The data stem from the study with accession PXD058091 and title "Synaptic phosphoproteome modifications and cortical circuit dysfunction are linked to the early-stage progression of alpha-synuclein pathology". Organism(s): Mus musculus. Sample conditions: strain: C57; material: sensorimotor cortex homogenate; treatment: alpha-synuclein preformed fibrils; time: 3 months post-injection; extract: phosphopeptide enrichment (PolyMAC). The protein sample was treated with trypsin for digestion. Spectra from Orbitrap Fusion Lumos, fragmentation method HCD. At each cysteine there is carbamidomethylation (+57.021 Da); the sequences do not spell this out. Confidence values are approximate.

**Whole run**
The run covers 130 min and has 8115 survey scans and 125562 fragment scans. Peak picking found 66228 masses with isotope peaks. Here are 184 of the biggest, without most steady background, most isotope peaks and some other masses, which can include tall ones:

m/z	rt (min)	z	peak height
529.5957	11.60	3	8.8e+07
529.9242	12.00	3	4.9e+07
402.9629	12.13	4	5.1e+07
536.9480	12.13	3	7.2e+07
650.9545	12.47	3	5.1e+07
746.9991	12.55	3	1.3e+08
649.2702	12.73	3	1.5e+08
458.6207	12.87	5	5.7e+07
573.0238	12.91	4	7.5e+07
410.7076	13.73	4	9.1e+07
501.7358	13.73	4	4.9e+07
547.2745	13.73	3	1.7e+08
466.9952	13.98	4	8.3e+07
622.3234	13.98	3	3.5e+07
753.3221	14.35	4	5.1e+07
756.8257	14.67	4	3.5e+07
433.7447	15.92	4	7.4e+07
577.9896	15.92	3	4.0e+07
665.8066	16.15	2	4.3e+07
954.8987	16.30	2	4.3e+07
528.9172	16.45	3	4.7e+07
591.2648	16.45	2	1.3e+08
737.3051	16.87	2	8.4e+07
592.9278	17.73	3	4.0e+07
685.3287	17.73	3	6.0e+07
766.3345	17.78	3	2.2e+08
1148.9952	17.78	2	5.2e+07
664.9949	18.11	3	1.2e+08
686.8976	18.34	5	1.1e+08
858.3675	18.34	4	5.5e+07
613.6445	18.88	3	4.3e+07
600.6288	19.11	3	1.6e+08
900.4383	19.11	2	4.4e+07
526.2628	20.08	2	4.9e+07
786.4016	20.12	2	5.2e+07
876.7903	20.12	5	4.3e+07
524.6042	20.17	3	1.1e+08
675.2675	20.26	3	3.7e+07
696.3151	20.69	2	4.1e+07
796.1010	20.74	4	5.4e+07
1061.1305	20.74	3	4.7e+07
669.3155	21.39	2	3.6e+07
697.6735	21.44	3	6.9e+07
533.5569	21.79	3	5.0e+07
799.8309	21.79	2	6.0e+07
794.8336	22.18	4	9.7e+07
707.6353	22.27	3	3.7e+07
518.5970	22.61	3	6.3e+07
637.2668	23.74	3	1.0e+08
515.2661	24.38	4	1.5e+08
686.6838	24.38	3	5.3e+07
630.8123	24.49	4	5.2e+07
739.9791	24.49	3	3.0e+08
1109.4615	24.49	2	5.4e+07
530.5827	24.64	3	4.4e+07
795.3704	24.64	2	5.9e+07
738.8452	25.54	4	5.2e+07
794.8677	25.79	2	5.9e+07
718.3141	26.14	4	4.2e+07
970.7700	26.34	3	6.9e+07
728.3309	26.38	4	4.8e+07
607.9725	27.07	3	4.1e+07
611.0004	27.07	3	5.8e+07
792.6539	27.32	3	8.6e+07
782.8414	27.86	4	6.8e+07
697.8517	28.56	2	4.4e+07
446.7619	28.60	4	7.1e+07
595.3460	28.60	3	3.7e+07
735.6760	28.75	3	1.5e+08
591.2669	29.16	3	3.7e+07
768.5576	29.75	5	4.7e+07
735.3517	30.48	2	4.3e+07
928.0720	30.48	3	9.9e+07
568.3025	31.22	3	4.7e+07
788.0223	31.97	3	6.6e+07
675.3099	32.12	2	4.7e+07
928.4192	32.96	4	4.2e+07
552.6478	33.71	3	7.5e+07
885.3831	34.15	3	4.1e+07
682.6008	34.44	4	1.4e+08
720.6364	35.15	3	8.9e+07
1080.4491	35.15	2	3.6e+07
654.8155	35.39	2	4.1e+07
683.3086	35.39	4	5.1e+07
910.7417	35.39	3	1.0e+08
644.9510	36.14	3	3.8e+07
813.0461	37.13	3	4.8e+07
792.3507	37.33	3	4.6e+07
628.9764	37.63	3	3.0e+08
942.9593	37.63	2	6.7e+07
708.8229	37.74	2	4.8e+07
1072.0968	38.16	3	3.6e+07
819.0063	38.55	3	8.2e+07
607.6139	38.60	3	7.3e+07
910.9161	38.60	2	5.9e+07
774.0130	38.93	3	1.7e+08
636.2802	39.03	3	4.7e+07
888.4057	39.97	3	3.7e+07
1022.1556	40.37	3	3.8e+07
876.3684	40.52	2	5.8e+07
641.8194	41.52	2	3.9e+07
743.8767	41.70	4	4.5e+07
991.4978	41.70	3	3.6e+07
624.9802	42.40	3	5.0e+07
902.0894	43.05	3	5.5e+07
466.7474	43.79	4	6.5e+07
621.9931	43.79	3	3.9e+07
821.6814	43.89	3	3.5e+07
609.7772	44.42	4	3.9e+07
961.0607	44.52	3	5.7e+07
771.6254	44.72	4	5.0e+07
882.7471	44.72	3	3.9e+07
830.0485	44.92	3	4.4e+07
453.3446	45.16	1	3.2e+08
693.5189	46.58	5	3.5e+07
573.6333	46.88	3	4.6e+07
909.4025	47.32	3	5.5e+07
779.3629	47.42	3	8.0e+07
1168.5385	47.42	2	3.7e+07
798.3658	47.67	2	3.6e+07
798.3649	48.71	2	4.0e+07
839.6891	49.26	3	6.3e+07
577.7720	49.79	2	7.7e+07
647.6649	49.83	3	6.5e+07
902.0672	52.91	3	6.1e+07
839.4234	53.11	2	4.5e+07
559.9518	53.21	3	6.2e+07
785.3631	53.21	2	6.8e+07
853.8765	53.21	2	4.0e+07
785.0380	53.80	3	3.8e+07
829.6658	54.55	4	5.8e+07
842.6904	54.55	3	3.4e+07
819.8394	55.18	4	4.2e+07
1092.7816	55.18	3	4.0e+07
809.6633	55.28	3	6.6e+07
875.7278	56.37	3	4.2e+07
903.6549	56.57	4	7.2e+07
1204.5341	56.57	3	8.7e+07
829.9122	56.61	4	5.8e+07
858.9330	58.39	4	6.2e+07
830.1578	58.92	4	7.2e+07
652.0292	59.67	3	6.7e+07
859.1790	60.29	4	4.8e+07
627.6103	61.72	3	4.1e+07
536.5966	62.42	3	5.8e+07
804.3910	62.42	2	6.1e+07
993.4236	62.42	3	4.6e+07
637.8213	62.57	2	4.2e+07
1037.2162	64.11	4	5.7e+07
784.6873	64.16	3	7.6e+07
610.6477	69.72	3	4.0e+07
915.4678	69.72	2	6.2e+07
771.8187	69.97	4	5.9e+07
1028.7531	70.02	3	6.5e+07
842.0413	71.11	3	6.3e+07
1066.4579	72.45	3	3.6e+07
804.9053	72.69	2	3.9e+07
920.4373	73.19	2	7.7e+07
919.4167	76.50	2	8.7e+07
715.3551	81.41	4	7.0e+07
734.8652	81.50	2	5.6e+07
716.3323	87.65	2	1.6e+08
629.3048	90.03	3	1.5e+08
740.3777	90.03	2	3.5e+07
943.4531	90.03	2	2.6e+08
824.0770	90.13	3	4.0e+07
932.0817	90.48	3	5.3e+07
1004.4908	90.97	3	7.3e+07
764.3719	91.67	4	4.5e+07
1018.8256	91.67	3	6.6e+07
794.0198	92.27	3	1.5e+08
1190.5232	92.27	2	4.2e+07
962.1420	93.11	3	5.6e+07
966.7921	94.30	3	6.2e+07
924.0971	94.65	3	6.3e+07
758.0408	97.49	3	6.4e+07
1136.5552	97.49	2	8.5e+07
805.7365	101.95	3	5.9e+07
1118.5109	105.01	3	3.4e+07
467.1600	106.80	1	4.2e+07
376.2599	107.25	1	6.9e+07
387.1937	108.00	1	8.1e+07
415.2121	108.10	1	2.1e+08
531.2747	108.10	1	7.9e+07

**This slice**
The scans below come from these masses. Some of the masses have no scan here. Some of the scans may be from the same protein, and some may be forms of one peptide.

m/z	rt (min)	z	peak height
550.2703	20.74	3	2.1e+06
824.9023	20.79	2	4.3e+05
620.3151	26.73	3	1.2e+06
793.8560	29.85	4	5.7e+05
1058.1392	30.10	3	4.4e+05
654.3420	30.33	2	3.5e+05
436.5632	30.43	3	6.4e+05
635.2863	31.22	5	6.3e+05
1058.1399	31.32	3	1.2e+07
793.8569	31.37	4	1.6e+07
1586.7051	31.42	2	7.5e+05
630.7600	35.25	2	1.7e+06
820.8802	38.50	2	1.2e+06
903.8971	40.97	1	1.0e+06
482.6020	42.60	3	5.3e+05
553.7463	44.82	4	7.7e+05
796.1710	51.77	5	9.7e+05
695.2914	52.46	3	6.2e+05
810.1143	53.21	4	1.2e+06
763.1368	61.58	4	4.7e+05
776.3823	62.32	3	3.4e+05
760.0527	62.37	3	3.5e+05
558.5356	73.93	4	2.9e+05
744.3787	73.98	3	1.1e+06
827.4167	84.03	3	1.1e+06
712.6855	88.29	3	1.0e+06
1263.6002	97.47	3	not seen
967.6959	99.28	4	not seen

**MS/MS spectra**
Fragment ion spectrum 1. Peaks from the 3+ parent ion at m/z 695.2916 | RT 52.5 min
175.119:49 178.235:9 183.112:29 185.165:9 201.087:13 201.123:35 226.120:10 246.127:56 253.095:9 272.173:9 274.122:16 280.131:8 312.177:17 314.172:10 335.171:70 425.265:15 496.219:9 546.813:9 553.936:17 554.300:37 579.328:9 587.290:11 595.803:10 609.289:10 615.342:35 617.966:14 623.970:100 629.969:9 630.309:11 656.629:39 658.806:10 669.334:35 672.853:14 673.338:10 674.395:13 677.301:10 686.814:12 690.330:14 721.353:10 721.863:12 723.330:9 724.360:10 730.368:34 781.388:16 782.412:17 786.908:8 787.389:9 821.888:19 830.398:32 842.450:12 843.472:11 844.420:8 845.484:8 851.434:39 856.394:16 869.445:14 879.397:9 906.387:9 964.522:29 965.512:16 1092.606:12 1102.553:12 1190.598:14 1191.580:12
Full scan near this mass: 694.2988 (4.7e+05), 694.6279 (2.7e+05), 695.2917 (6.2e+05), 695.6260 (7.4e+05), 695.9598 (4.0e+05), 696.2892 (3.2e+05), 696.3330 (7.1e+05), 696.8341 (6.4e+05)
Best candidate: EVS[Phospho]MDDHKLS[Phospho]LDELHR - very high
Source protein: Sodium/potassium-transporting ATPase subunit alpha-1 (Atp1a1, Q8VDN2)
Matched peaks: y5++ at 335.171 | y1 at 175.119 | y7-H3PO4 at 851.434 | y4 at 554.300 | a2 at 201.123 | y10-H3PO4++ at 615.342 | y5 at 669.334 | y12-H3PO4++ at 730.368 | y8-H3PO4 at 964.522 | y2 at 312.177 | y6 at 782.412 | y3 at 425.265 | y11-H3PO4++ at 672.853 | y9 at 1190.598 | y9-H3PO4 at 1092.606 | y9-NH3++ at 587.290 | y9++ at 595.803 | y9-H3PO4++ at 546.813 | b15-H3PO4++ at 906.387 | internal DH at 253.095 | internal DDHK at 496.219 | y14-H3PO4++ at 879.397

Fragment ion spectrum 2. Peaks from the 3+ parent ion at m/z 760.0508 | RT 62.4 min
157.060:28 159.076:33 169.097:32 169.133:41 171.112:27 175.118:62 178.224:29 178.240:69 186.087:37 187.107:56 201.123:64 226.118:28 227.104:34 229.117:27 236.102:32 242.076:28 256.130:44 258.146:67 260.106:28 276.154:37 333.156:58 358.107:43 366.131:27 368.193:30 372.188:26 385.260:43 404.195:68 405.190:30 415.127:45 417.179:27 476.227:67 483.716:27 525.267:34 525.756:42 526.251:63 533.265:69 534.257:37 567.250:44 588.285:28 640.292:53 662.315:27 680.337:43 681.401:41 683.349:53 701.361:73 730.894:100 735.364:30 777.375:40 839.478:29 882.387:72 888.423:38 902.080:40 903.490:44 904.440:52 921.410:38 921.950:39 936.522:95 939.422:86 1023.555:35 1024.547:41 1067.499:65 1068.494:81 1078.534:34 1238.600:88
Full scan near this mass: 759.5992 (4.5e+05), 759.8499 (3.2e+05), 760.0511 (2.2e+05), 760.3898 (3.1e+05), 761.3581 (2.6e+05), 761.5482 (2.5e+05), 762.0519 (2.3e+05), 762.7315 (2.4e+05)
Best candidate: SS[Phospho]PPAPSLPPGSVSPGTPQALPR picked at isotope +1 - moderate or SSPPAPS[Phospho]LPPGSVSPGTPQALPR picked at isotope +1 - very low or S[Phospho]SPPAPSLPPGSVSPGTPQALPR picked at isotope +1 - very low
Source protein: SH3 domain-binding protein 1 (Sh3bp1, P55194)
Matched peaks for the leading candidate: y15++ at 730.894 | y9 at 936.522 | y1 at 175.118 | y6 at 681.401 | y10 at 1023.555 | y8 at 839.478 | b2-H3PO4 at 157.060

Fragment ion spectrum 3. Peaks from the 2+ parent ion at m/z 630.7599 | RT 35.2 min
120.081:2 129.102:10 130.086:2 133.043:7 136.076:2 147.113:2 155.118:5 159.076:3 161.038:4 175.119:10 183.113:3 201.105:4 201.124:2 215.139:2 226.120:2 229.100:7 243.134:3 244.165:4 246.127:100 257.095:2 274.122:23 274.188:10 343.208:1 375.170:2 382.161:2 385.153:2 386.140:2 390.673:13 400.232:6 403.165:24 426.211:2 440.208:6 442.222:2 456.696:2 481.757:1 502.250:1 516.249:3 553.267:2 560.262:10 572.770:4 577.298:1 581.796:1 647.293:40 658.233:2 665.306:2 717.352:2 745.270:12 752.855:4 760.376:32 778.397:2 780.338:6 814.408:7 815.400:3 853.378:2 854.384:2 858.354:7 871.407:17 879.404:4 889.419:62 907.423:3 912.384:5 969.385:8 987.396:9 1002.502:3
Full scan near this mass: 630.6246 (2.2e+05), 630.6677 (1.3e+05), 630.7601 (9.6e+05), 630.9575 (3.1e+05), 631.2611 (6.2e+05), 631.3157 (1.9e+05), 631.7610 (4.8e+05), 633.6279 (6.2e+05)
Best candidate: CIELSCGS[Phospho]VR - very high
Source protein: Sodium/potassium-transporting ATPase subunit alpha-2 (Atp1a2, Q6PIE5)
Matched peaks: a2 at 246.127 | y8-H3PO4 at 889.419 | y6-H3PO4 at 647.293 | y7-H3PO4 at 760.376 | b3 at 403.165 | b2 at 274.122 | y6 at 745.270 | y5-H3PO4 at 560.262 | y1 at 175.119 | y2 at 274.188 | y8 at 987.396 | y8-H2O at 969.385 | a1 at 133.043 | y7 at 858.354 | y4-H3PO4 at 400.232 | y9-H3PO4 at 1002.502 | internal LS-H2O at 183.113 | internal IE at 243.134 | b4 at 516.249 | b3-H2O at 385.153 | internal IE-CO at 215.139 | y5 at 658.233 | a3 at 375.170 | internal LS at 201.124 | y3-H3PO4 at 343.208

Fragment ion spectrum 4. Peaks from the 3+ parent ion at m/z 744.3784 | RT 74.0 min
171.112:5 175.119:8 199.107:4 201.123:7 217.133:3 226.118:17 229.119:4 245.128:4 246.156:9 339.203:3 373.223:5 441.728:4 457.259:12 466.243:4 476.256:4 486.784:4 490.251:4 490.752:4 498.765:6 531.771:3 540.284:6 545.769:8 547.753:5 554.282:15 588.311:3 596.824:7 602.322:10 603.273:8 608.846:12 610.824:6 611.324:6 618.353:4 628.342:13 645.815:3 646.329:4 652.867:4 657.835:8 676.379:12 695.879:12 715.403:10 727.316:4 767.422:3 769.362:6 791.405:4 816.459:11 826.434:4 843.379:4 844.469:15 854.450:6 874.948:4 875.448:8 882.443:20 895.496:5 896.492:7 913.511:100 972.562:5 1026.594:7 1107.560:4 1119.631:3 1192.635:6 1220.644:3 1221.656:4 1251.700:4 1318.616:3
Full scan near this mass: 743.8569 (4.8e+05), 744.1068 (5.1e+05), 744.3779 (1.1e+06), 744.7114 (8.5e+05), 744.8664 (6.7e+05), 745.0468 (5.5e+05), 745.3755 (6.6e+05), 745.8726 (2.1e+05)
Best candidate: DGEKRNS[Phospho]LPQIPTLNLEAR - very high
Source protein: Protein-tyrosine kinase 2-beta (Ptk2b, Q9QVP9)
Matched peaks: y8 at 913.511 | b8-H3PO4 at 882.443 | internal PQ at 226.118 | b10-H3PO4++ at 554.282 | y8++ at 457.259 | y7 at 816.459 | y6 at 715.403 | y5 at 602.322 | y2 at 246.156 | y1 at 175.119 | b10++ at 603.273 | y9 at 1026.594 | y8-NH3 at 896.492 | b7-H3PO4 at 769.362 | b11-H3PO4++ iso1 at 611.324 | b11-H3PO4++ at 610.824 | internal PT-CO at 171.112 | y8-H2O at 895.496 | b9-H3PO4++ iso1 at 490.752 | y11 at 1251.700 | b10-H3PO4 at 1107.560 | internal PT at 199.107 | b8-H3PO4++ at 441.728 | b9-H3PO4++ at 490.251 | b11-H3PO4 iso1 at 1221.656 | b11 at 1318.616 | b11-H3PO4 at 1220.644 | internal LPQ at 339.203

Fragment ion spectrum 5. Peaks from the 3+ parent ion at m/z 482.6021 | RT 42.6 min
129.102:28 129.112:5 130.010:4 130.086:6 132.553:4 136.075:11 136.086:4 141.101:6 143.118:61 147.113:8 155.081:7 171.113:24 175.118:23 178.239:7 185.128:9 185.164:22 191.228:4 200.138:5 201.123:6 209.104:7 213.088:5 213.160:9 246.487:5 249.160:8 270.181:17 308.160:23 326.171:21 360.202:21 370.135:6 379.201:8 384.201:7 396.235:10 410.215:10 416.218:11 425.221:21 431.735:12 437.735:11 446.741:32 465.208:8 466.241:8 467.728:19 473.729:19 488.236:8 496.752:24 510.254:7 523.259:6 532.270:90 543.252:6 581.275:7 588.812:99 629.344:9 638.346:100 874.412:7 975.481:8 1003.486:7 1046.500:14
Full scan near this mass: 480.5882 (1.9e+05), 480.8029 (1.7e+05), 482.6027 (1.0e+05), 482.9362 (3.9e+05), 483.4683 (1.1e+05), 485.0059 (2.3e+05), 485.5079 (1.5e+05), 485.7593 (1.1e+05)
Best candidate: GIVIATGDRTVMGR - high
Source protein: Sodium/potassium-transporting ATPase subunit alpha-2 (Atp1a2, Q6PIE5)
Matched peaks: y12++ at 638.346 | y11++ at 588.812 | y10++ at 532.270 | a2 at 143.118 | b2 at 171.113 | y9++ at 496.752 | y1 at 175.118 | internal IV-CO at 185.164 | y6++ at 360.202 | b3 at 270.181 | y10-NH3 at 1046.500 | y12-H2O++ at 629.344 | internal IA at 185.128 | internal IV at 213.160 | y9-NH3++ at 488.236 | y8-NH3 at 874.412 | y10-H2O++ at 523.259 | internal TV at 201.123

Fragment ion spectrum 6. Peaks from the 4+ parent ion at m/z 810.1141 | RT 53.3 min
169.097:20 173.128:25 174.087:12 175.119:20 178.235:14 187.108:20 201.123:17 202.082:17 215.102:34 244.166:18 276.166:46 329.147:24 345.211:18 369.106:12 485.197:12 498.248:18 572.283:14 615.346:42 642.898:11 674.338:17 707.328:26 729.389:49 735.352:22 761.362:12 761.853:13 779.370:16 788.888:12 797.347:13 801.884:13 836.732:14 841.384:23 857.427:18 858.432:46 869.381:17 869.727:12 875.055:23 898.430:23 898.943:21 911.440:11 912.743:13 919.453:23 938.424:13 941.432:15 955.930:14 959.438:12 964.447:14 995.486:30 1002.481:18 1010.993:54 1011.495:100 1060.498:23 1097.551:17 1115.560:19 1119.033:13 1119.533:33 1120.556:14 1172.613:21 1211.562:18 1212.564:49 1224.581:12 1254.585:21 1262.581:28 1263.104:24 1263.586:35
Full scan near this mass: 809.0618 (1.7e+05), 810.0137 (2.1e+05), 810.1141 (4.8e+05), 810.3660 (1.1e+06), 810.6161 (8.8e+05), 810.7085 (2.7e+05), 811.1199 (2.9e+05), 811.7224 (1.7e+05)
Best candidate: VDNSSLTGESEPQTRS[Phospho]PEFTHENPLETR - high or VDNSSLTGESEPQT[Phospho]RSPEFTHENPLETR - very low
Source protein: Sodium/potassium-transporting ATPase subunit alpha-2 (Atp1a2, Q6PIE5)
Matched peaks for the leading candidate: y17-H3PO4++ iso1 at 1011.495 | y17-H3PO4++ at 1010.993 | y6 at 729.389 | y2 at 276.166 | y7 at 858.432 | y5 at 615.346 | b2 at 215.102 | y19-H3PO4++ iso1 at 1119.533 | y8 at 995.486 | y22-H3PO4++ at 1262.581 | b3 at 329.147 | y12++ at 735.352 | a2 at 187.108 | y1 at 175.119 | y8++ at 498.248 | y24+++ at 941.432 | y19-H3PO4++ at 1119.033 | y15-H2O++ at 938.424 | b5-H2O at 485.197

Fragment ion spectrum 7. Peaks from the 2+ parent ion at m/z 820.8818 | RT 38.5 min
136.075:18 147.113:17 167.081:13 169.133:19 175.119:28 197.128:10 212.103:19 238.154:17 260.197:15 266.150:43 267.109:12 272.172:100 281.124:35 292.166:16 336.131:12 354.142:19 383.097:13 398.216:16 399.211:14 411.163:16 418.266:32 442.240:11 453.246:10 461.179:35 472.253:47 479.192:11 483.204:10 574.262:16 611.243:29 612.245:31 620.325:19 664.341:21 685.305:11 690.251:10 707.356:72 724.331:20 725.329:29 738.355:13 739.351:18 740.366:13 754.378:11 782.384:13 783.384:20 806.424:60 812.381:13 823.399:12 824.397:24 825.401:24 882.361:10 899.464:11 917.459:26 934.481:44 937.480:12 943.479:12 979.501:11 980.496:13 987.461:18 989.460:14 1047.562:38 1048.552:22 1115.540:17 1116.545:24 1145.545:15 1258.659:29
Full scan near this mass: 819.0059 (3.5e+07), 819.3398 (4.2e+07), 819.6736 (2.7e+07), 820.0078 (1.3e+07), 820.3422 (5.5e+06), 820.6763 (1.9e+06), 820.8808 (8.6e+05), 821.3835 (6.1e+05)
Best candidate: QSS[Phospho]PNLQVSSDGTLK - high or QS[Phospho]SPNLQVSSDGTLK - very low
Source protein: Protocadherin gamma-C5 (Pcdhgc5, Q91XW9)
Matched peaks for the leading candidate: y7 at 707.356 | y8 at 806.424 | y9 at 934.481 | y10 at 1047.562 | y4 at 418.266 | y12 at 1258.659 | y9-NH3 at 917.459 | y13-H3PO4++ at 664.341 | y6 at 620.325 | y1 at 147.113 | y2 at 260.197 | b3 at 383.097 | b6-NH3 at 690.251 | internal PNLQ at 453.246

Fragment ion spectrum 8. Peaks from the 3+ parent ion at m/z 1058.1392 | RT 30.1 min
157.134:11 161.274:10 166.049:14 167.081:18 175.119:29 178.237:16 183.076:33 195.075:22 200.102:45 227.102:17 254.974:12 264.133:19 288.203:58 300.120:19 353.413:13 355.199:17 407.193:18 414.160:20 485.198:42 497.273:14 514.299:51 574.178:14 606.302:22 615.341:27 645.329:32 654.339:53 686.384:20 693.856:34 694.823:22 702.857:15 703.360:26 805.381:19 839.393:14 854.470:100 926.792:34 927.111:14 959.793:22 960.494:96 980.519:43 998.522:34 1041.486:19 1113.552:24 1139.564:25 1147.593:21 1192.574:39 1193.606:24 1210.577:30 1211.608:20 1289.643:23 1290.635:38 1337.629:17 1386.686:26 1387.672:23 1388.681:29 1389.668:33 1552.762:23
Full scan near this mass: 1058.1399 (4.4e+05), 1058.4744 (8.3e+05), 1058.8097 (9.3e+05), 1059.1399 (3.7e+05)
Best candidate: AQPSDNAPEKGNKSPS[Phospho]PPPDGS[Phospho]PAATPEIR - low or AQPSDNAPEKGNKS[Phospho]PSPPPDGS[Phospho]PAATPEIR - very low or AQPSDNAPEKGNKS[Phospho]PS[Phospho]PPPDGSPAATPEIR - very low
Source protein: Myc box-dependent-interacting protein 1 (Bin1, O08539)
Matched peaks for the leading candidate: y8 at 854.470 | y2 at 288.203 | y4 at 514.299 | b2 at 200.102 | y10-H3PO4 at 980.519 | internal PSDNA at 485.198 | y14-H3PO4++ at 693.856 | b2-NH3 at 183.076 | y13-H3PO4++ at 645.329 | y1 at 175.119 | y5 at 615.341 | y14-H3PO4 at 1386.686 | y13-H3PO4 at 1289.643 | y6 at 686.384 | internal PSDN at 414.160 | internal PSD at 300.120 | internal PPPD at 407.193 | b13 at 1337.629 | internal PEK at 355.199 | y4-NH3 at 497.273

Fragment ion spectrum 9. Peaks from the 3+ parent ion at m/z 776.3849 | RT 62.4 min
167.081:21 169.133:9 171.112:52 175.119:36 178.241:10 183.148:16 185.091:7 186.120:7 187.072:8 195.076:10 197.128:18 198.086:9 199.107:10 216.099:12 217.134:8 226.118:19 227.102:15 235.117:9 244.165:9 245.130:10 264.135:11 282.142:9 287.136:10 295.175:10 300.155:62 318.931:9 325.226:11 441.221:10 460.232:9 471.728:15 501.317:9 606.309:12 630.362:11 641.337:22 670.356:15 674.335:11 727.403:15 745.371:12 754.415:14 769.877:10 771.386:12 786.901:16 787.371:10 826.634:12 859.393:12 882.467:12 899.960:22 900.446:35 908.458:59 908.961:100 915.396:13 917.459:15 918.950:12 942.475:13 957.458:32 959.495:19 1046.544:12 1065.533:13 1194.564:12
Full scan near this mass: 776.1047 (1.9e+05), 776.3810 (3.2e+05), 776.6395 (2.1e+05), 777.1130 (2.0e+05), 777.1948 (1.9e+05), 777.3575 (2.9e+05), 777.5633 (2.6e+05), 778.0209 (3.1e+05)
Best candidate: VAEIPFNS[Phospho]TNKYQLSIHER picked at isotope +1 - low or VAEIPFNST[Phospho]NKYQLSIHER picked at isotope +1 - very low
Source protein: Sodium/potassium-transporting ATPase subunit alpha-2 (Atp1a2, Q6PIE5)
Matched peaks for the leading candidate: y15-H3PO4++ iso1 at 908.961 | b3 at 300.155 | y15-H3PO4++ at 908.458 | b2 at 171.112 | y1 at 175.119 | y15++ at 957.458 | y5 at 641.337 | y6 at 754.415 | y7 at 882.467 | y3 at 441.221 | y2-NH3 at 287.136 | b3-H2O at 282.142

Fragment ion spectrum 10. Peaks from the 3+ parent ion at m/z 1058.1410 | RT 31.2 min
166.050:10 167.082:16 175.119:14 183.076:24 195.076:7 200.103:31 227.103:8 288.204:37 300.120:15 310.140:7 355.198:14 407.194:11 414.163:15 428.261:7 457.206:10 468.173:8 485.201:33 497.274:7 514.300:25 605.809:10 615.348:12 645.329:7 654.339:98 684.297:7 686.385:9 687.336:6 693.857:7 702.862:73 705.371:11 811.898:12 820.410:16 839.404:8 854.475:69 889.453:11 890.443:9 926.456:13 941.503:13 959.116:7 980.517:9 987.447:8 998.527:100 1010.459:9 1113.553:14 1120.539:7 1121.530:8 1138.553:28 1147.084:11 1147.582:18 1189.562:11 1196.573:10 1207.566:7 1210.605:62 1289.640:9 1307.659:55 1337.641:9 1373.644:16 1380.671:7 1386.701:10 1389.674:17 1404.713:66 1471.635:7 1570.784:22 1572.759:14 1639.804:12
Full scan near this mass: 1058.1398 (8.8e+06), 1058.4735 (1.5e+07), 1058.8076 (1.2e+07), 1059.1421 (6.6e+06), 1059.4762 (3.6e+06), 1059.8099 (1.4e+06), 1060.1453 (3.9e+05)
Best candidate: AQPSDNAPEKGNKS[Phospho]PS[Phospho]PPPDGSPAATPEIR - very high
Source protein: Myc box-dependent-interacting protein 1 (Bin1, O08539)
Matched peaks: y10 at 998.527 | y13++ at 654.339 | y14++ at 702.862 | y8 at 854.475 | y14 at 1404.713 | y12 at 1210.605 | y13 at 1307.659 | y2 at 288.204 | internal PSDNA at 485.201 | b2 at 200.103 | y4 at 514.300 | b2-NH3 at 183.076 | y16-H3PO4 at 1570.784 | internal PSD at 300.120 | internal PSDN at 414.163 | internal PEK at 355.198 | y1 at 175.119 | y11 at 1113.553 | y9 at 941.503 | y5 at 615.348 | internal PPPD at 407.194 | y12++ at 605.809 | y14-H2O at 1386.701 | y6 at 686.385 | b13 at 1337.641 | y10-H2O at 980.517 | y13-H2O at 1289.640 | internal PE at 227.103 | y14-H2O++ at 693.857 | y4-NH3 at 497.274 | b7 at 684.297 | internal PPD at 310.140 | internal KGNK at 428.261 | y13-H2O++ at 645.329

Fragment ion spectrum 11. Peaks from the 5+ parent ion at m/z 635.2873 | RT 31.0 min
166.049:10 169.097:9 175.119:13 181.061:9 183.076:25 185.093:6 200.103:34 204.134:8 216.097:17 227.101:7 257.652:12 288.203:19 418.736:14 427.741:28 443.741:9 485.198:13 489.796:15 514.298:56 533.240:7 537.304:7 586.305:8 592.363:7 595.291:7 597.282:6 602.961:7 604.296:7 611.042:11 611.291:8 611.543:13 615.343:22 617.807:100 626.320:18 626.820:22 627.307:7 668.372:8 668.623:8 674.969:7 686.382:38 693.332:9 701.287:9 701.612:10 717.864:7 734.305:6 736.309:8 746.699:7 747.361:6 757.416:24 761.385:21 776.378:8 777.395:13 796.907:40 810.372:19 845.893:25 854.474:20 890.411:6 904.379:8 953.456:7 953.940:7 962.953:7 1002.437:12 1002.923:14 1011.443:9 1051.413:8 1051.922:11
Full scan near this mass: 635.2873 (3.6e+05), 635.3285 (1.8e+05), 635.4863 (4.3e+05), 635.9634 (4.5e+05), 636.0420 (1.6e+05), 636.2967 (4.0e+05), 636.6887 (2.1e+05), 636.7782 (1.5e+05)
Best candidate: AQPSDNAPEKGNKSPS[Phospho]PPPDGS[Phospho]PAATPEIR - very low or AQPSDNAPEKGNKS[Phospho]PS[Phospho]PPPDGSPAATPEIR - very low or AQPSDNAPEKGNKS[Phospho]PSPPPDGS[Phospho]PAATPEIR - very low or AQPS[Phospho]DNAPEKGNKSPS[Phospho]PPPDGSPAATPEIR - very low
Source protein: Myc box-dependent-interacting protein 1 (Bin1, O08539), if the peptide is right
Matched peaks for the leading candidate: y4 at 514.298 | y6 at 686.382 | b2 at 200.103 | y8++ at 427.741 | b2-NH3 at 183.076 | y7 at 757.416 | y5 at 615.343 | y8 at 854.474 | y2 at 288.203 | y8-H2O++ at 418.736 | internal PSDNA at 485.198 | y1 at 175.119 | y4++ at 257.652 | y6-H2O at 668.372

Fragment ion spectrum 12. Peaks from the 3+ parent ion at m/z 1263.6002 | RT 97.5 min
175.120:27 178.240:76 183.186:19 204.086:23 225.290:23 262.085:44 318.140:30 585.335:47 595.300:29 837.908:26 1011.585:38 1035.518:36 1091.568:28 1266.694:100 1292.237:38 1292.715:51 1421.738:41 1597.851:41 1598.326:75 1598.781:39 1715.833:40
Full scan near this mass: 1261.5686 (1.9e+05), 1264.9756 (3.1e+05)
Best candidate: TCFS[Phospho]PASDGSDFTFLRPLSVQQPSALALEPEALR picked at isotope +1 - very low or TCFS[Phospho]PASDGSDFTFLRPLSVQ[Deamidated]QPSALALEPEALR - very low or TCFS[Phospho]PASDGSDFTFLRPLSVQQ[Deamidated]PSALALEPEALR - very low or TCFSPAS[Phospho]DGSDFTFLRPLSVQQPSALALEPEALR picked at isotope +1 - very low
Source protein: Protocadherin gamma-C5 (Pcdhgc5, Q91XW9), if the peptide is right
Matched peaks for the leading candidate: y12 at 1266.694 | y30-NH3++ at 1598.326 | y5 at 585.335 | b2 at 262.085 | y30-H2O++ at 1597.851 | y26++ at 1421.738 | y9 at 1011.585 | y23++ at 1292.237 | y1 at 175.120

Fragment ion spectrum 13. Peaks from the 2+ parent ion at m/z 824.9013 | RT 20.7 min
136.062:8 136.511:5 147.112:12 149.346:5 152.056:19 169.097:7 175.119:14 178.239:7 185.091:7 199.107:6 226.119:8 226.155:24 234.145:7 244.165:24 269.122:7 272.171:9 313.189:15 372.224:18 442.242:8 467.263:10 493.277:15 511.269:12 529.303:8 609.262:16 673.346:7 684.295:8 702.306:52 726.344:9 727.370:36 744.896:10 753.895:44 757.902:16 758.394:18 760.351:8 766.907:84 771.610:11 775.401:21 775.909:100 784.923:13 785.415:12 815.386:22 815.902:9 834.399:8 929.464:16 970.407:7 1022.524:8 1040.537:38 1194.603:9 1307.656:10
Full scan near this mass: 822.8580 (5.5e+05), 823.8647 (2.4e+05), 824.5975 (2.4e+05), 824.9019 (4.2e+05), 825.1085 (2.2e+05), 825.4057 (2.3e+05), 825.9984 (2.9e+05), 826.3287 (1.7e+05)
Best candidate: ERTEADLPKPTS[Phospho]PK - high or ERTEADLPKPT[Phospho]SPK - very low
Source protein: SH3 domain-binding protein 1 (Sh3bp1, P55194)
Matched peaks for the leading candidate: precursor-H3PO4++ at 775.909 | b6 at 702.306 | b9 at 1040.537 | y2 at 244.165 | y2-H2O at 226.155 | b7 at 815.386 | y5 at 609.262 | y3-H3PO4 at 313.189 | y1 at 147.112 | b12-H3PO4 at 1307.656 | precursor-H2O++ at 815.902 | b6-H2O at 684.295 | b9-H2O at 1022.524 | b2-NH3 at 269.122

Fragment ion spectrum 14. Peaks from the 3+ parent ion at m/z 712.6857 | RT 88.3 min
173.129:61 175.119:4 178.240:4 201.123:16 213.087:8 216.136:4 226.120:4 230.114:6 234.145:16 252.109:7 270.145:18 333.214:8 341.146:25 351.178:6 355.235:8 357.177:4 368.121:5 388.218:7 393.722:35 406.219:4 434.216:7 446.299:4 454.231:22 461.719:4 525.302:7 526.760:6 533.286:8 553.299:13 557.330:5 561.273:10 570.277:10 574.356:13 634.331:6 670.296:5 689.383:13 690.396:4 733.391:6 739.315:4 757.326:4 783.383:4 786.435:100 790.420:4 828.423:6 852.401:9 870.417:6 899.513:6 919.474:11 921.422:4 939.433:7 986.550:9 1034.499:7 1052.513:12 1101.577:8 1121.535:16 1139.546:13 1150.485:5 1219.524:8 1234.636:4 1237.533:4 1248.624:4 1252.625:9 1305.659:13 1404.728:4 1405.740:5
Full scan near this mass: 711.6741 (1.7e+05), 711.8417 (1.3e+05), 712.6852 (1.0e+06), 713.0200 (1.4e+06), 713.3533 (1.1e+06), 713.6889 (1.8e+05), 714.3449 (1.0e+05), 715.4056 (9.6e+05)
Best candidate: SLS[Phospho]LGGHVGFDSLPDQLVSK - very high
Source protein: Septin-8 (Septin8, Q8CHH9)
Matched peaks: y7 at 786.435 | a2 at 173.129 | y7++ at 393.722 | internal PDQ at 341.146 | internal LPDQ at 454.231 | b3-H3PO4 at 270.145 | y2 at 234.145 | b2 at 201.123 | y6 at 689.383 | y12 at 1305.659 | y5 at 574.356 | internal PDQLV at 553.299 | b12-H3PO4 at 1139.546 | b11-H3PO4 at 1052.513 | y18-H3PO4++ at 919.474 | b12-H3PO4++ at 570.277 | y9 at 986.550 | b13-H3PO4 at 1252.625 | y3 at 333.214 | internal PD at 213.087 | y10 at 1101.577 | b12-H2O at 1219.524 | internal GGH at 252.109 | b11-H3PO4++ at 526.760 | b7-H3PO4 at 634.331 | y16++ at 828.423 | internal GGHV at 351.178 | b8-H3PO4 at 733.391 | y8 at 899.513 | y5-NH3 at 557.330 | b3 at 368.121 | y13 iso1 at 1405.740 | b11 at 1150.485 | y4 at 446.299 | y2-H2O at 216.136 | b9-H3PO4 at 790.420 | y13 at 1404.728 | b12 at 1237.533 | internal DQL at 357.177

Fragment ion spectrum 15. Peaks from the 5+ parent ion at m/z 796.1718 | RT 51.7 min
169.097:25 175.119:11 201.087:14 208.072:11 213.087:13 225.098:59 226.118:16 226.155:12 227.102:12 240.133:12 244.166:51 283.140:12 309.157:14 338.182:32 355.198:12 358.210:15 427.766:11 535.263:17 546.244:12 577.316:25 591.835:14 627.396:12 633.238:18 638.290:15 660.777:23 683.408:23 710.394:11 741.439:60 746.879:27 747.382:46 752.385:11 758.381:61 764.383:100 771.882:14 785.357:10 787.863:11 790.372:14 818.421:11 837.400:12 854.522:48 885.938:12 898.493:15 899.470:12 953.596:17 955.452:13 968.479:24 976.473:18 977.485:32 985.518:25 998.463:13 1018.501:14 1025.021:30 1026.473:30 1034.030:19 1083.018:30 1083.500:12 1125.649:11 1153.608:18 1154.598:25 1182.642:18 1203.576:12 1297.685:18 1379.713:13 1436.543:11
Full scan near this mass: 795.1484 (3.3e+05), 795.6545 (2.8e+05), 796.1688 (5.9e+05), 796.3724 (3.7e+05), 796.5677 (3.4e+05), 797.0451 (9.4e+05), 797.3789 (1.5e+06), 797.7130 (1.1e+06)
Best candidate: GNKS[Phospho]PSPPPDGS[Phospho]PAATPEIRVNHEPEPASGASPGATIPK picked at isotope +2 - very low or GNKSPS[Phospho]PPPDGS[Phospho]PAATPEIRVNHEPEPASGASPGATIPK picked at isotope +2 - very low or GNKS[Phospho]PS[Phospho]PPPDGSPAATPEIRVNHEPEPASGASPGATIPK picked at isotope +2 - very low or GNKS[Phospho]PSPPPDGSPAAT[Phospho]PEIRVNHEPEPASGASPGATIPK picked at isotope +2 - very low
Source protein: Myc box-dependent-interacting protein 1 (Bin1, O08539), if the peptide is right
Matched peaks for the leading candidate: y2 at 244.166 | b8-H3PO4 at 747.382 | y13++ at 577.316 | y11 at 985.518 | y7 at 683.408 | y13 at 1153.608 | b6-H2O at 633.238 | y10 at 898.493 | y15 at 1379.713 | y2-H2O at 226.155 | b3-NH3 at 283.140

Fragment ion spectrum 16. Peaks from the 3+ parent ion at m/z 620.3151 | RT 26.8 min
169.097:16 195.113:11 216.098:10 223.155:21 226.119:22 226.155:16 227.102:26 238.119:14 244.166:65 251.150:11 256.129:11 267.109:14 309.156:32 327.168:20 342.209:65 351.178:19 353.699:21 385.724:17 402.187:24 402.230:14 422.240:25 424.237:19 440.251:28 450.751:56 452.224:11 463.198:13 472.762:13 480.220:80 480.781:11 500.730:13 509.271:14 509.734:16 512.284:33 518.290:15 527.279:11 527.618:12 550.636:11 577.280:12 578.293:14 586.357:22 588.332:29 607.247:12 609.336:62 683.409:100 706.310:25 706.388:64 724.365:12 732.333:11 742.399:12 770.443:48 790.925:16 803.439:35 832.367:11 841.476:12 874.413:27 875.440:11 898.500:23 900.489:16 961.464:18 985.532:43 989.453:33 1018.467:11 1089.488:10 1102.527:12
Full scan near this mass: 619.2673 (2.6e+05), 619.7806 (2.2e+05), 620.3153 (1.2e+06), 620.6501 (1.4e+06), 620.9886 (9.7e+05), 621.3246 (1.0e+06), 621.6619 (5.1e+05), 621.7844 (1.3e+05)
Best candidate: VNHEPEPASGASPGATIPK - very high
Source protein: Myc box-dependent-interacting protein 1 (Bin1, O08539)
Matched peaks: y7 at 683.409 | b4 at 480.220 | y2 at 244.166 | y7++ at 342.209 | y8 at 770.443 | y11 at 985.532 | internal PGATI at 440.251 | b8 at 874.413 | internal EP at 227.102 | b6 at 706.310 | b7++ at 402.187 | y10 at 898.500 | y6 at 586.357 | internal PGA at 226.119 | internal PGAT at 327.168 | b3 at 351.178 | y8++ at 385.724 | y2-H2O at 226.155 | b10++ at 509.734 | internal PA at 169.097 | internal HE at 267.109 | internal PAS-H2O at 238.119 | b4-NH3 at 463.198 | b10-H2O++ at 500.730 | y9 at 841.476 | b10 at 1018.467 | internal PAS at 256.129 | a4 at 452.224 | b11 at 1089.488 | internal ASG at 216.098

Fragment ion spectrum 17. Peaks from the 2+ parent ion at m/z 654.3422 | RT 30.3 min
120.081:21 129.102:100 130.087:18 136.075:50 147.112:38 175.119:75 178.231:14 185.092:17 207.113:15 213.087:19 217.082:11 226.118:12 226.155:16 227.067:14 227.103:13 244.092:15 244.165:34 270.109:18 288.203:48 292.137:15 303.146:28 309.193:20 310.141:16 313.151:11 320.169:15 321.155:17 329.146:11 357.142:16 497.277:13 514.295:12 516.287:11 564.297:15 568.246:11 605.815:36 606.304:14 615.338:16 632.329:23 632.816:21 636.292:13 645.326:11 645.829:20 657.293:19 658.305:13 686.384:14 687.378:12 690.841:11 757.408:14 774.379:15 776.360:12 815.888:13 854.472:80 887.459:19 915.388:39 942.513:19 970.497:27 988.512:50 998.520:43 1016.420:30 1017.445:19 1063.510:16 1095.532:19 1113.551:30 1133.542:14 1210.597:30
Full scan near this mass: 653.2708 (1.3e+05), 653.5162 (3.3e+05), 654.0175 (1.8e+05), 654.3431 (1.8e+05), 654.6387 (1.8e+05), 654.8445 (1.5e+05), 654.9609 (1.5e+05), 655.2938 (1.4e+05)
Best candidate: YRTITTAYYR - very high
Source protein: Ras-related protein Rab-3A (Rab3a, P63011) (or a close relative)
Matched peaks: y1 at 175.119 | y8 at 988.512 | imm(Y) at 136.075 | b2-NH3 at 303.146 | b8 at 970.497 | precursor-NH3++ at 645.829 | y7 at 887.459 | y2-NH3 at 321.155 | b2 at 320.169 | y6 at 774.379 | y9-NH3++ at 564.297 | b9 at 1133.542 | precursor-H2O++ at 645.326 | b4-H2O at 516.287

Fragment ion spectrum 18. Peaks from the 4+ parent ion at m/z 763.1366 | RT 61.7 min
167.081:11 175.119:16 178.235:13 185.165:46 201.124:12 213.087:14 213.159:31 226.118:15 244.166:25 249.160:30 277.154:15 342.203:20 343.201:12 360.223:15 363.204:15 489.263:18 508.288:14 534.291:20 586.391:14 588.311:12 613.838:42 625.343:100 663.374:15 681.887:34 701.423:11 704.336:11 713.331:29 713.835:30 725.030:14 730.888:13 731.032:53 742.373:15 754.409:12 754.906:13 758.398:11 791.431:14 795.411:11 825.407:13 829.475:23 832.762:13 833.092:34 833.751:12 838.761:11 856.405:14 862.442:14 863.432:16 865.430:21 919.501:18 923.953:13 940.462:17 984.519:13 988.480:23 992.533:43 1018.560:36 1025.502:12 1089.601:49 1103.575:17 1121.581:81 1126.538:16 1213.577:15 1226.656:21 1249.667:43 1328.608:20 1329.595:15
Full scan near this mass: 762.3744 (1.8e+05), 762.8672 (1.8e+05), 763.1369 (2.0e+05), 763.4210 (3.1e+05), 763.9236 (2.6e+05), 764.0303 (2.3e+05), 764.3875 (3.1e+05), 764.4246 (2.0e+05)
Best candidate: IVEIPFNSTNKY[Phospho]QLSIHKNPNASEPK picked at isotope +1 - moderate or IVEIPFNSTNKYQLS[Phospho]IHKNPNASEPK picked at isotope +1 - very low or IVEIPFNS[Phospho]TNKYQLSIHKNPNASEPK picked at isotope +1 - very low
Source protein: Sodium/potassium-transporting ATPase subunit alpha-1 (Atp1a1, Q8VDN2), if the peptide is right
Matched peaks for the leading candidate: y10 at 1121.581 | a2 at 185.165 | b2 at 213.159 | y2 at 244.166 | y22+++ at 865.430 | b11-NH3 at 1226.656 | b3 at 342.203 | y10-H2O at 1103.575 | y7 at 742.373 | y8 at 856.405 | y9 at 984.519 | precursor-H2O++++ at 758.398

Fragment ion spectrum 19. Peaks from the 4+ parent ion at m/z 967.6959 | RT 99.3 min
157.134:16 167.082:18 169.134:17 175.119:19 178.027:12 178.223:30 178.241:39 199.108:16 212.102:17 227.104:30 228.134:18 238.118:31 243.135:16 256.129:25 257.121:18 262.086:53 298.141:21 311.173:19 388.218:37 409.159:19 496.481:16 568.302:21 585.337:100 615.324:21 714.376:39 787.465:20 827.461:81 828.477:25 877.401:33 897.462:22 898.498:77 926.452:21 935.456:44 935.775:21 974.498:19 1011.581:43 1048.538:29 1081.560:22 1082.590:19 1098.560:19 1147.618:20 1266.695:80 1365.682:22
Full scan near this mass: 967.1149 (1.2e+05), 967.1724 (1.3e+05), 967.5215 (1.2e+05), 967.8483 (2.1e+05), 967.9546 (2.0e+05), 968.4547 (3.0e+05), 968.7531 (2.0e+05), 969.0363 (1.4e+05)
Best candidate: TCFS[Phospho]PASDGS[Phospho]DFTFLRPLSVQQPSALALEPEALR - very low or TCFS[Phospho]PAS[Phospho]DGSDFTFLRPLSVQQPSALALEPEALR - very low or TCFS[Phospho]PASDGSDFTFLRPLS[Phospho]VQQPSALALEPEALR - very low or TCFS[Phospho]PASDGSDFT[Phospho]FLRPLSVQQPSALALEPEALR - very low
Source protein: Protocadherin gamma-C5 (Pcdhgc5, Q91XW9), if the peptide is right
Matched peaks for the leading candidate: y5 at 585.337 | y7 at 827.461 | y12 at 1266.695 | y8 at 898.498 | b2 at 262.086 | y9 at 1011.581 | y6 at 714.376 | internal PAS-H2O at 238.118 | internal EP at 227.104 | internal PAS at 256.129 | y5-NH3 at 568.302 | internal PEA at 298.141 | y1 at 175.119 | b3 at 409.159 | internal VQ at 228.134 | internal EP-CO at 199.108 | internal LE at 243.135

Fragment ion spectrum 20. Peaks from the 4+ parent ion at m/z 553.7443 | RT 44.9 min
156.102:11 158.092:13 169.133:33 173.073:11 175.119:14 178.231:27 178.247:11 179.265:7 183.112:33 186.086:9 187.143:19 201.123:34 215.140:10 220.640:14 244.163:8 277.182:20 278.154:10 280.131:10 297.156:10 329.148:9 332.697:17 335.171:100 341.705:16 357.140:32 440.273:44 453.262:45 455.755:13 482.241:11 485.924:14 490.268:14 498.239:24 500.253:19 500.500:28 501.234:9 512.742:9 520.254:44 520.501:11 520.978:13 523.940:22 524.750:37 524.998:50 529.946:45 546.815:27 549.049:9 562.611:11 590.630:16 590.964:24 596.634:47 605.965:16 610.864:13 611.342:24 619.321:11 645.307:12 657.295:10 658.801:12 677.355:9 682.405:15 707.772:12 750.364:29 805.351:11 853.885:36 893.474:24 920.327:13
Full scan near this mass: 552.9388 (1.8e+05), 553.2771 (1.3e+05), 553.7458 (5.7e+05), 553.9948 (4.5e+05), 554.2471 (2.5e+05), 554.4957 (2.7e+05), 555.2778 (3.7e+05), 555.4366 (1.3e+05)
Best candidate: EVS[Phospho]MDDHKLS[Phospho]LDELHRK - very high
Source protein: Sodium/potassium-transporting ATPase subunit alpha-1 (Atp1a1, Q8VDN2)
Matched peaks: y3 at 440.273 | a2 at 201.123 | y9-H3PO4++ at 546.815 | y7-NH3 at 893.474 | y4++ at 277.182 | y5-H2O++ at 332.697 | y5++ at 341.705 | y5 at 682.405 | y8-H3PO4++ at 490.268 | y11+++ at 485.924 | y3++ at 220.640 | y7++ at 455.755 | y10-H3PO4++ at 610.864 | y13+++ at 562.611

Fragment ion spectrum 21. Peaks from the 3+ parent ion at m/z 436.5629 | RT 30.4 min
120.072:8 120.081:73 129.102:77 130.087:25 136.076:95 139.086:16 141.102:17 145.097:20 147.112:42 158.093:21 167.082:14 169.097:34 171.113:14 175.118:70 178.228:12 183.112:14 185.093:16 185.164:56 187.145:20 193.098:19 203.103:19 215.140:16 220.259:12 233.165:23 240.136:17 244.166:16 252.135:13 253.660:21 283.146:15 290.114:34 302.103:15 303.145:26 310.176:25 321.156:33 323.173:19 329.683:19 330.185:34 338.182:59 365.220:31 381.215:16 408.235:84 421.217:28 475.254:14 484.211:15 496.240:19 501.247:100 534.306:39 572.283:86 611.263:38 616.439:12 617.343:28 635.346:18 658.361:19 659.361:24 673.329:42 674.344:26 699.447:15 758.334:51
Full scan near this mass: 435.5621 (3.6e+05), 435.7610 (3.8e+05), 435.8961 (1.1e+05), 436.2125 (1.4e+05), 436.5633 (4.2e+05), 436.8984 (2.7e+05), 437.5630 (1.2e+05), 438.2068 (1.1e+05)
Best candidate: YRTITTAYYR - very high
Source protein: Ras-related protein Rab-3A (Rab3a, P63011) (or a close relative)
Matched peaks: y3 at 501.247 | imm(Y) at 136.076 | y4 at 572.283 | y1 at 175.118 | y2 at 338.182 | y5 at 673.329 | b4 at 534.306 | y2-NH3 at 321.156 | b3 at 421.217 | b5-H2O at 617.343 | b2-NH3 at 303.145 | y1-NH3 at 158.093 | b5 at 635.346 | y3-NH3 at 484.211

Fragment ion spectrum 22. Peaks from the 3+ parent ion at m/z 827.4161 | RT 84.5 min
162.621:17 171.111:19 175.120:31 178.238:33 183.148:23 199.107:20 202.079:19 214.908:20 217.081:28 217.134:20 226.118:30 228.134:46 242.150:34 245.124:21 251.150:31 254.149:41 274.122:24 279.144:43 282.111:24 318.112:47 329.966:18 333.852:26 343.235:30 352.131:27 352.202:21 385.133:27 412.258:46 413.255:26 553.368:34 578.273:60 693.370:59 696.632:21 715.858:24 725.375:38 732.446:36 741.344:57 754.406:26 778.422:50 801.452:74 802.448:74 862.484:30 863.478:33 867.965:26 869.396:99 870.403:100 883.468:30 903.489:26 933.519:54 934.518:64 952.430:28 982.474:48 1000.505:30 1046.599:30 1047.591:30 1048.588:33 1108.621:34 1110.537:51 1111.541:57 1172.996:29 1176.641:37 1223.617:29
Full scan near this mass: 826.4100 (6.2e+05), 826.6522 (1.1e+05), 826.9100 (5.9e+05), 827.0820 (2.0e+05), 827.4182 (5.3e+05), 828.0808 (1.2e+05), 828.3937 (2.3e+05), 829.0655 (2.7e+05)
Best candidate: HISKCDQLESSFTKKPSLCSK - high
Source protein: Zinc finger protein 941 (Zfp941, Q3URY5)
Matched peaks: b7 iso1 at 870.403 | b7 at 869.396 | b6 at 741.344 | b9 at 1111.541 | b8 at 982.474 | y9 at 1048.588 | b2 at 251.150 | y4-H2O++ at 245.124

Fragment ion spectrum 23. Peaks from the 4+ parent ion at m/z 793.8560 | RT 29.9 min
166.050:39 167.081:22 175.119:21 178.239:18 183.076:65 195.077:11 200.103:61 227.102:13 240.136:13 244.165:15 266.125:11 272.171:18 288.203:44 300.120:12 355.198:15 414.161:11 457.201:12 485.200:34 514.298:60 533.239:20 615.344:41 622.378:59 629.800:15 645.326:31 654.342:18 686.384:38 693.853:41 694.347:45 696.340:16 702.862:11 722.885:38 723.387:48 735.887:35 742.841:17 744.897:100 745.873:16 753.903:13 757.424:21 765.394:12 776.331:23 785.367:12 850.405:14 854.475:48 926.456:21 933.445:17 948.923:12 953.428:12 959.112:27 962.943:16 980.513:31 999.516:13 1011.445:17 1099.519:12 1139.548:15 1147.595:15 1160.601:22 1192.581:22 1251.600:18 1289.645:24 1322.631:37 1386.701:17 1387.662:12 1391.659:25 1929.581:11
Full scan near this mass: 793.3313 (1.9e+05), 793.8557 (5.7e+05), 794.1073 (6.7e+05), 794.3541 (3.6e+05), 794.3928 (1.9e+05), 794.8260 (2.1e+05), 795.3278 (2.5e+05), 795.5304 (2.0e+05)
Best candidate: AQPSDNAPEKGNKS[Phospho]PSPPPDGS[Phospho]PAATPEIR - low or AQPSDNAPEKGNKSPS[Phospho]PPPDGS[Phospho]PAATPEIR - low
Source protein: Myc box-dependent-interacting protein 1 (Bin1, O08539)
Matched peaks for the leading candidate: b2-NH3 at 183.076 | b2 at 200.103 | y4 at 514.298 | y8 at 854.475 | y2 at 288.203 | y5 at 615.344 | y14-H3PO4++ at 693.853 | y6 at 686.384 | internal PSDNA at 485.200 | y10-H3PO4 at 980.513 | y13-H3PO4++ at 645.326 | y13-H3PO4 at 1289.645 | y7 at 757.424 | y1 at 175.119 | y14++ at 742.841 | y18-H3PO4++ at 933.445 | y14-H3PO4 at 1386.701 | internal PEK at 355.198 | internal PAA at 240.136 | internal PSD at 300.120 | internal PSDN at 414.161

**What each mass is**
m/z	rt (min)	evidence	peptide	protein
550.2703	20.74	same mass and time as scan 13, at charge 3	ERTEADLPKPTS[Phospho]PK (site uncertain)	Sh3bp1
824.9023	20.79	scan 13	ERTEADLPKPTS[Phospho]PK (site uncertain)	Sh3bp1
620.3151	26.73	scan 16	VNHEPEPASGASPGATIPK	Bin1
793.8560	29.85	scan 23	AQPSDNAPEKGNKS[Phospho]PSPPPDGS[Phospho]PAATPEIR (site uncertain)	Bin1
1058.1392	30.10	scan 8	AQPSDNAPEKGNKSPS[Phospho]PPPDGS[Phospho]PAATPEIR (site uncertain)	Bin1
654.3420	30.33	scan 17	YRTITTAYYR	Rab3a (or a close relative)
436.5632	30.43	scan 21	YRTITTAYYR	Rab3a (or a close relative)
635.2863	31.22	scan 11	AQPSDNAPEKGNKSPS[Phospho]PPPDGS[Phospho]PAATPEIR (only a guess)	Bin1, if the peptide is right
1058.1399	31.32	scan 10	AQPSDNAPEKGNKS[Phospho]PS[Phospho]PPPDGSPAATPEIR	Bin1
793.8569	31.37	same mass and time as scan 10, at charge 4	AQPSDNAPEKGNKS[Phospho]PS[Phospho]PPPDGSPAATPEIR	Bin1
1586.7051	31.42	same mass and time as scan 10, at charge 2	AQPSDNAPEKGNKS[Phospho]PS[Phospho]PPPDGSPAATPEIR	Bin1
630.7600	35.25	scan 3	CIELSCGS[Phospho]VR	Atp1a2
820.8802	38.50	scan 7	QSS[Phospho]PNLQVSSDGTLK (site uncertain)	Pcdhgc5
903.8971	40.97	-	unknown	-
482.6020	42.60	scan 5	GIVIATGDRTVMGR	Atp1a2
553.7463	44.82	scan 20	EVS[Phospho]MDDHKLS[Phospho]LDELHRK	Atp1a1
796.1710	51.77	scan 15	GNKS[Phospho]PSPPPDGS[Phospho]PAATPEIRVNHEPEPASGASPGATIPK picked at isotope +2 (only a guess)	Bin1, if the peptide is right
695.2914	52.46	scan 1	EVS[Phospho]MDDHKLS[Phospho]LDELHR	Atp1a1
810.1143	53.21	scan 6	VDNSSLTGESEPQTRS[Phospho]PEFTHENPLETR (site uncertain)	Atp1a2
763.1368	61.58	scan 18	IVEIPFNSTNKY[Phospho]QLSIHKNPNASEPK picked at isotope +1 (uncertain)	Atp1a1, if the peptide is right
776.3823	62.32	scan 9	VAEIPFNS[Phospho]TNKYQLSIHER picked at isotope +1 (site uncertain)	Atp1a2
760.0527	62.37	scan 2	SS[Phospho]PPAPSLPPGSVSPGTPQALPR picked at isotope +1 (site uncertain)	Sh3bp1
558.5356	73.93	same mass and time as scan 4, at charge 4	DGEKRNS[Phospho]LPQIPTLNLEAR	Ptk2b
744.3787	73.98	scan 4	DGEKRNS[Phospho]LPQIPTLNLEAR	Ptk2b
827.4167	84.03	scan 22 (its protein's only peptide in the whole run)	HISKCDQLESSFTKKPSLCSK	Zfp941 (rests on one peptide)
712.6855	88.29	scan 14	SLS[Phospho]LGGHVGFDSLPDQLVSK	Septin8
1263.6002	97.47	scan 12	TCFS[Phospho]PASDGSDFTFLRPLSVQQPSALALEPEALR picked at isotope +1 (only a guess)	Pcdhgc5, if the peptide is right
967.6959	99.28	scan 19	TCFS[Phospho]PASDGS[Phospho]DFTFLRPLSVQQPSALALEPEALR (only a guess)	Pcdhgc5, if the peptide is right

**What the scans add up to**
- Scans 1 and 20: 2 peptides of Sodium/potassium-transporting ATPase subunit alpha-1 (Atp1a1, Q8VDN2). These scans cover residues 38-54 of its 1023 residues. Scan 18 may belong here too.
- Scans 2 and 13: 2 peptides of SH3 domain-binding protein 1 (Sh3bp1, P55194). These scans cover residues 524-537 and 576-598 of its 680 residues.
- Scans 3, 5, 6 and 9: 4 peptides of Sodium/potassium-transporting ATPase subunit alpha-2 (Atp1a2, Q6PIE5). These scans cover residues 211-238, 254-267, 457-466 and 475-493 of its 1020 residues.
- Scans 8, 10, 16 and 23: 2 peptides of Myc box-dependent-interacting protein 1 (Bin1, O08539). These scans cover residues 283-331 of its 588 residues. Scans 11 and 15 may belong here too.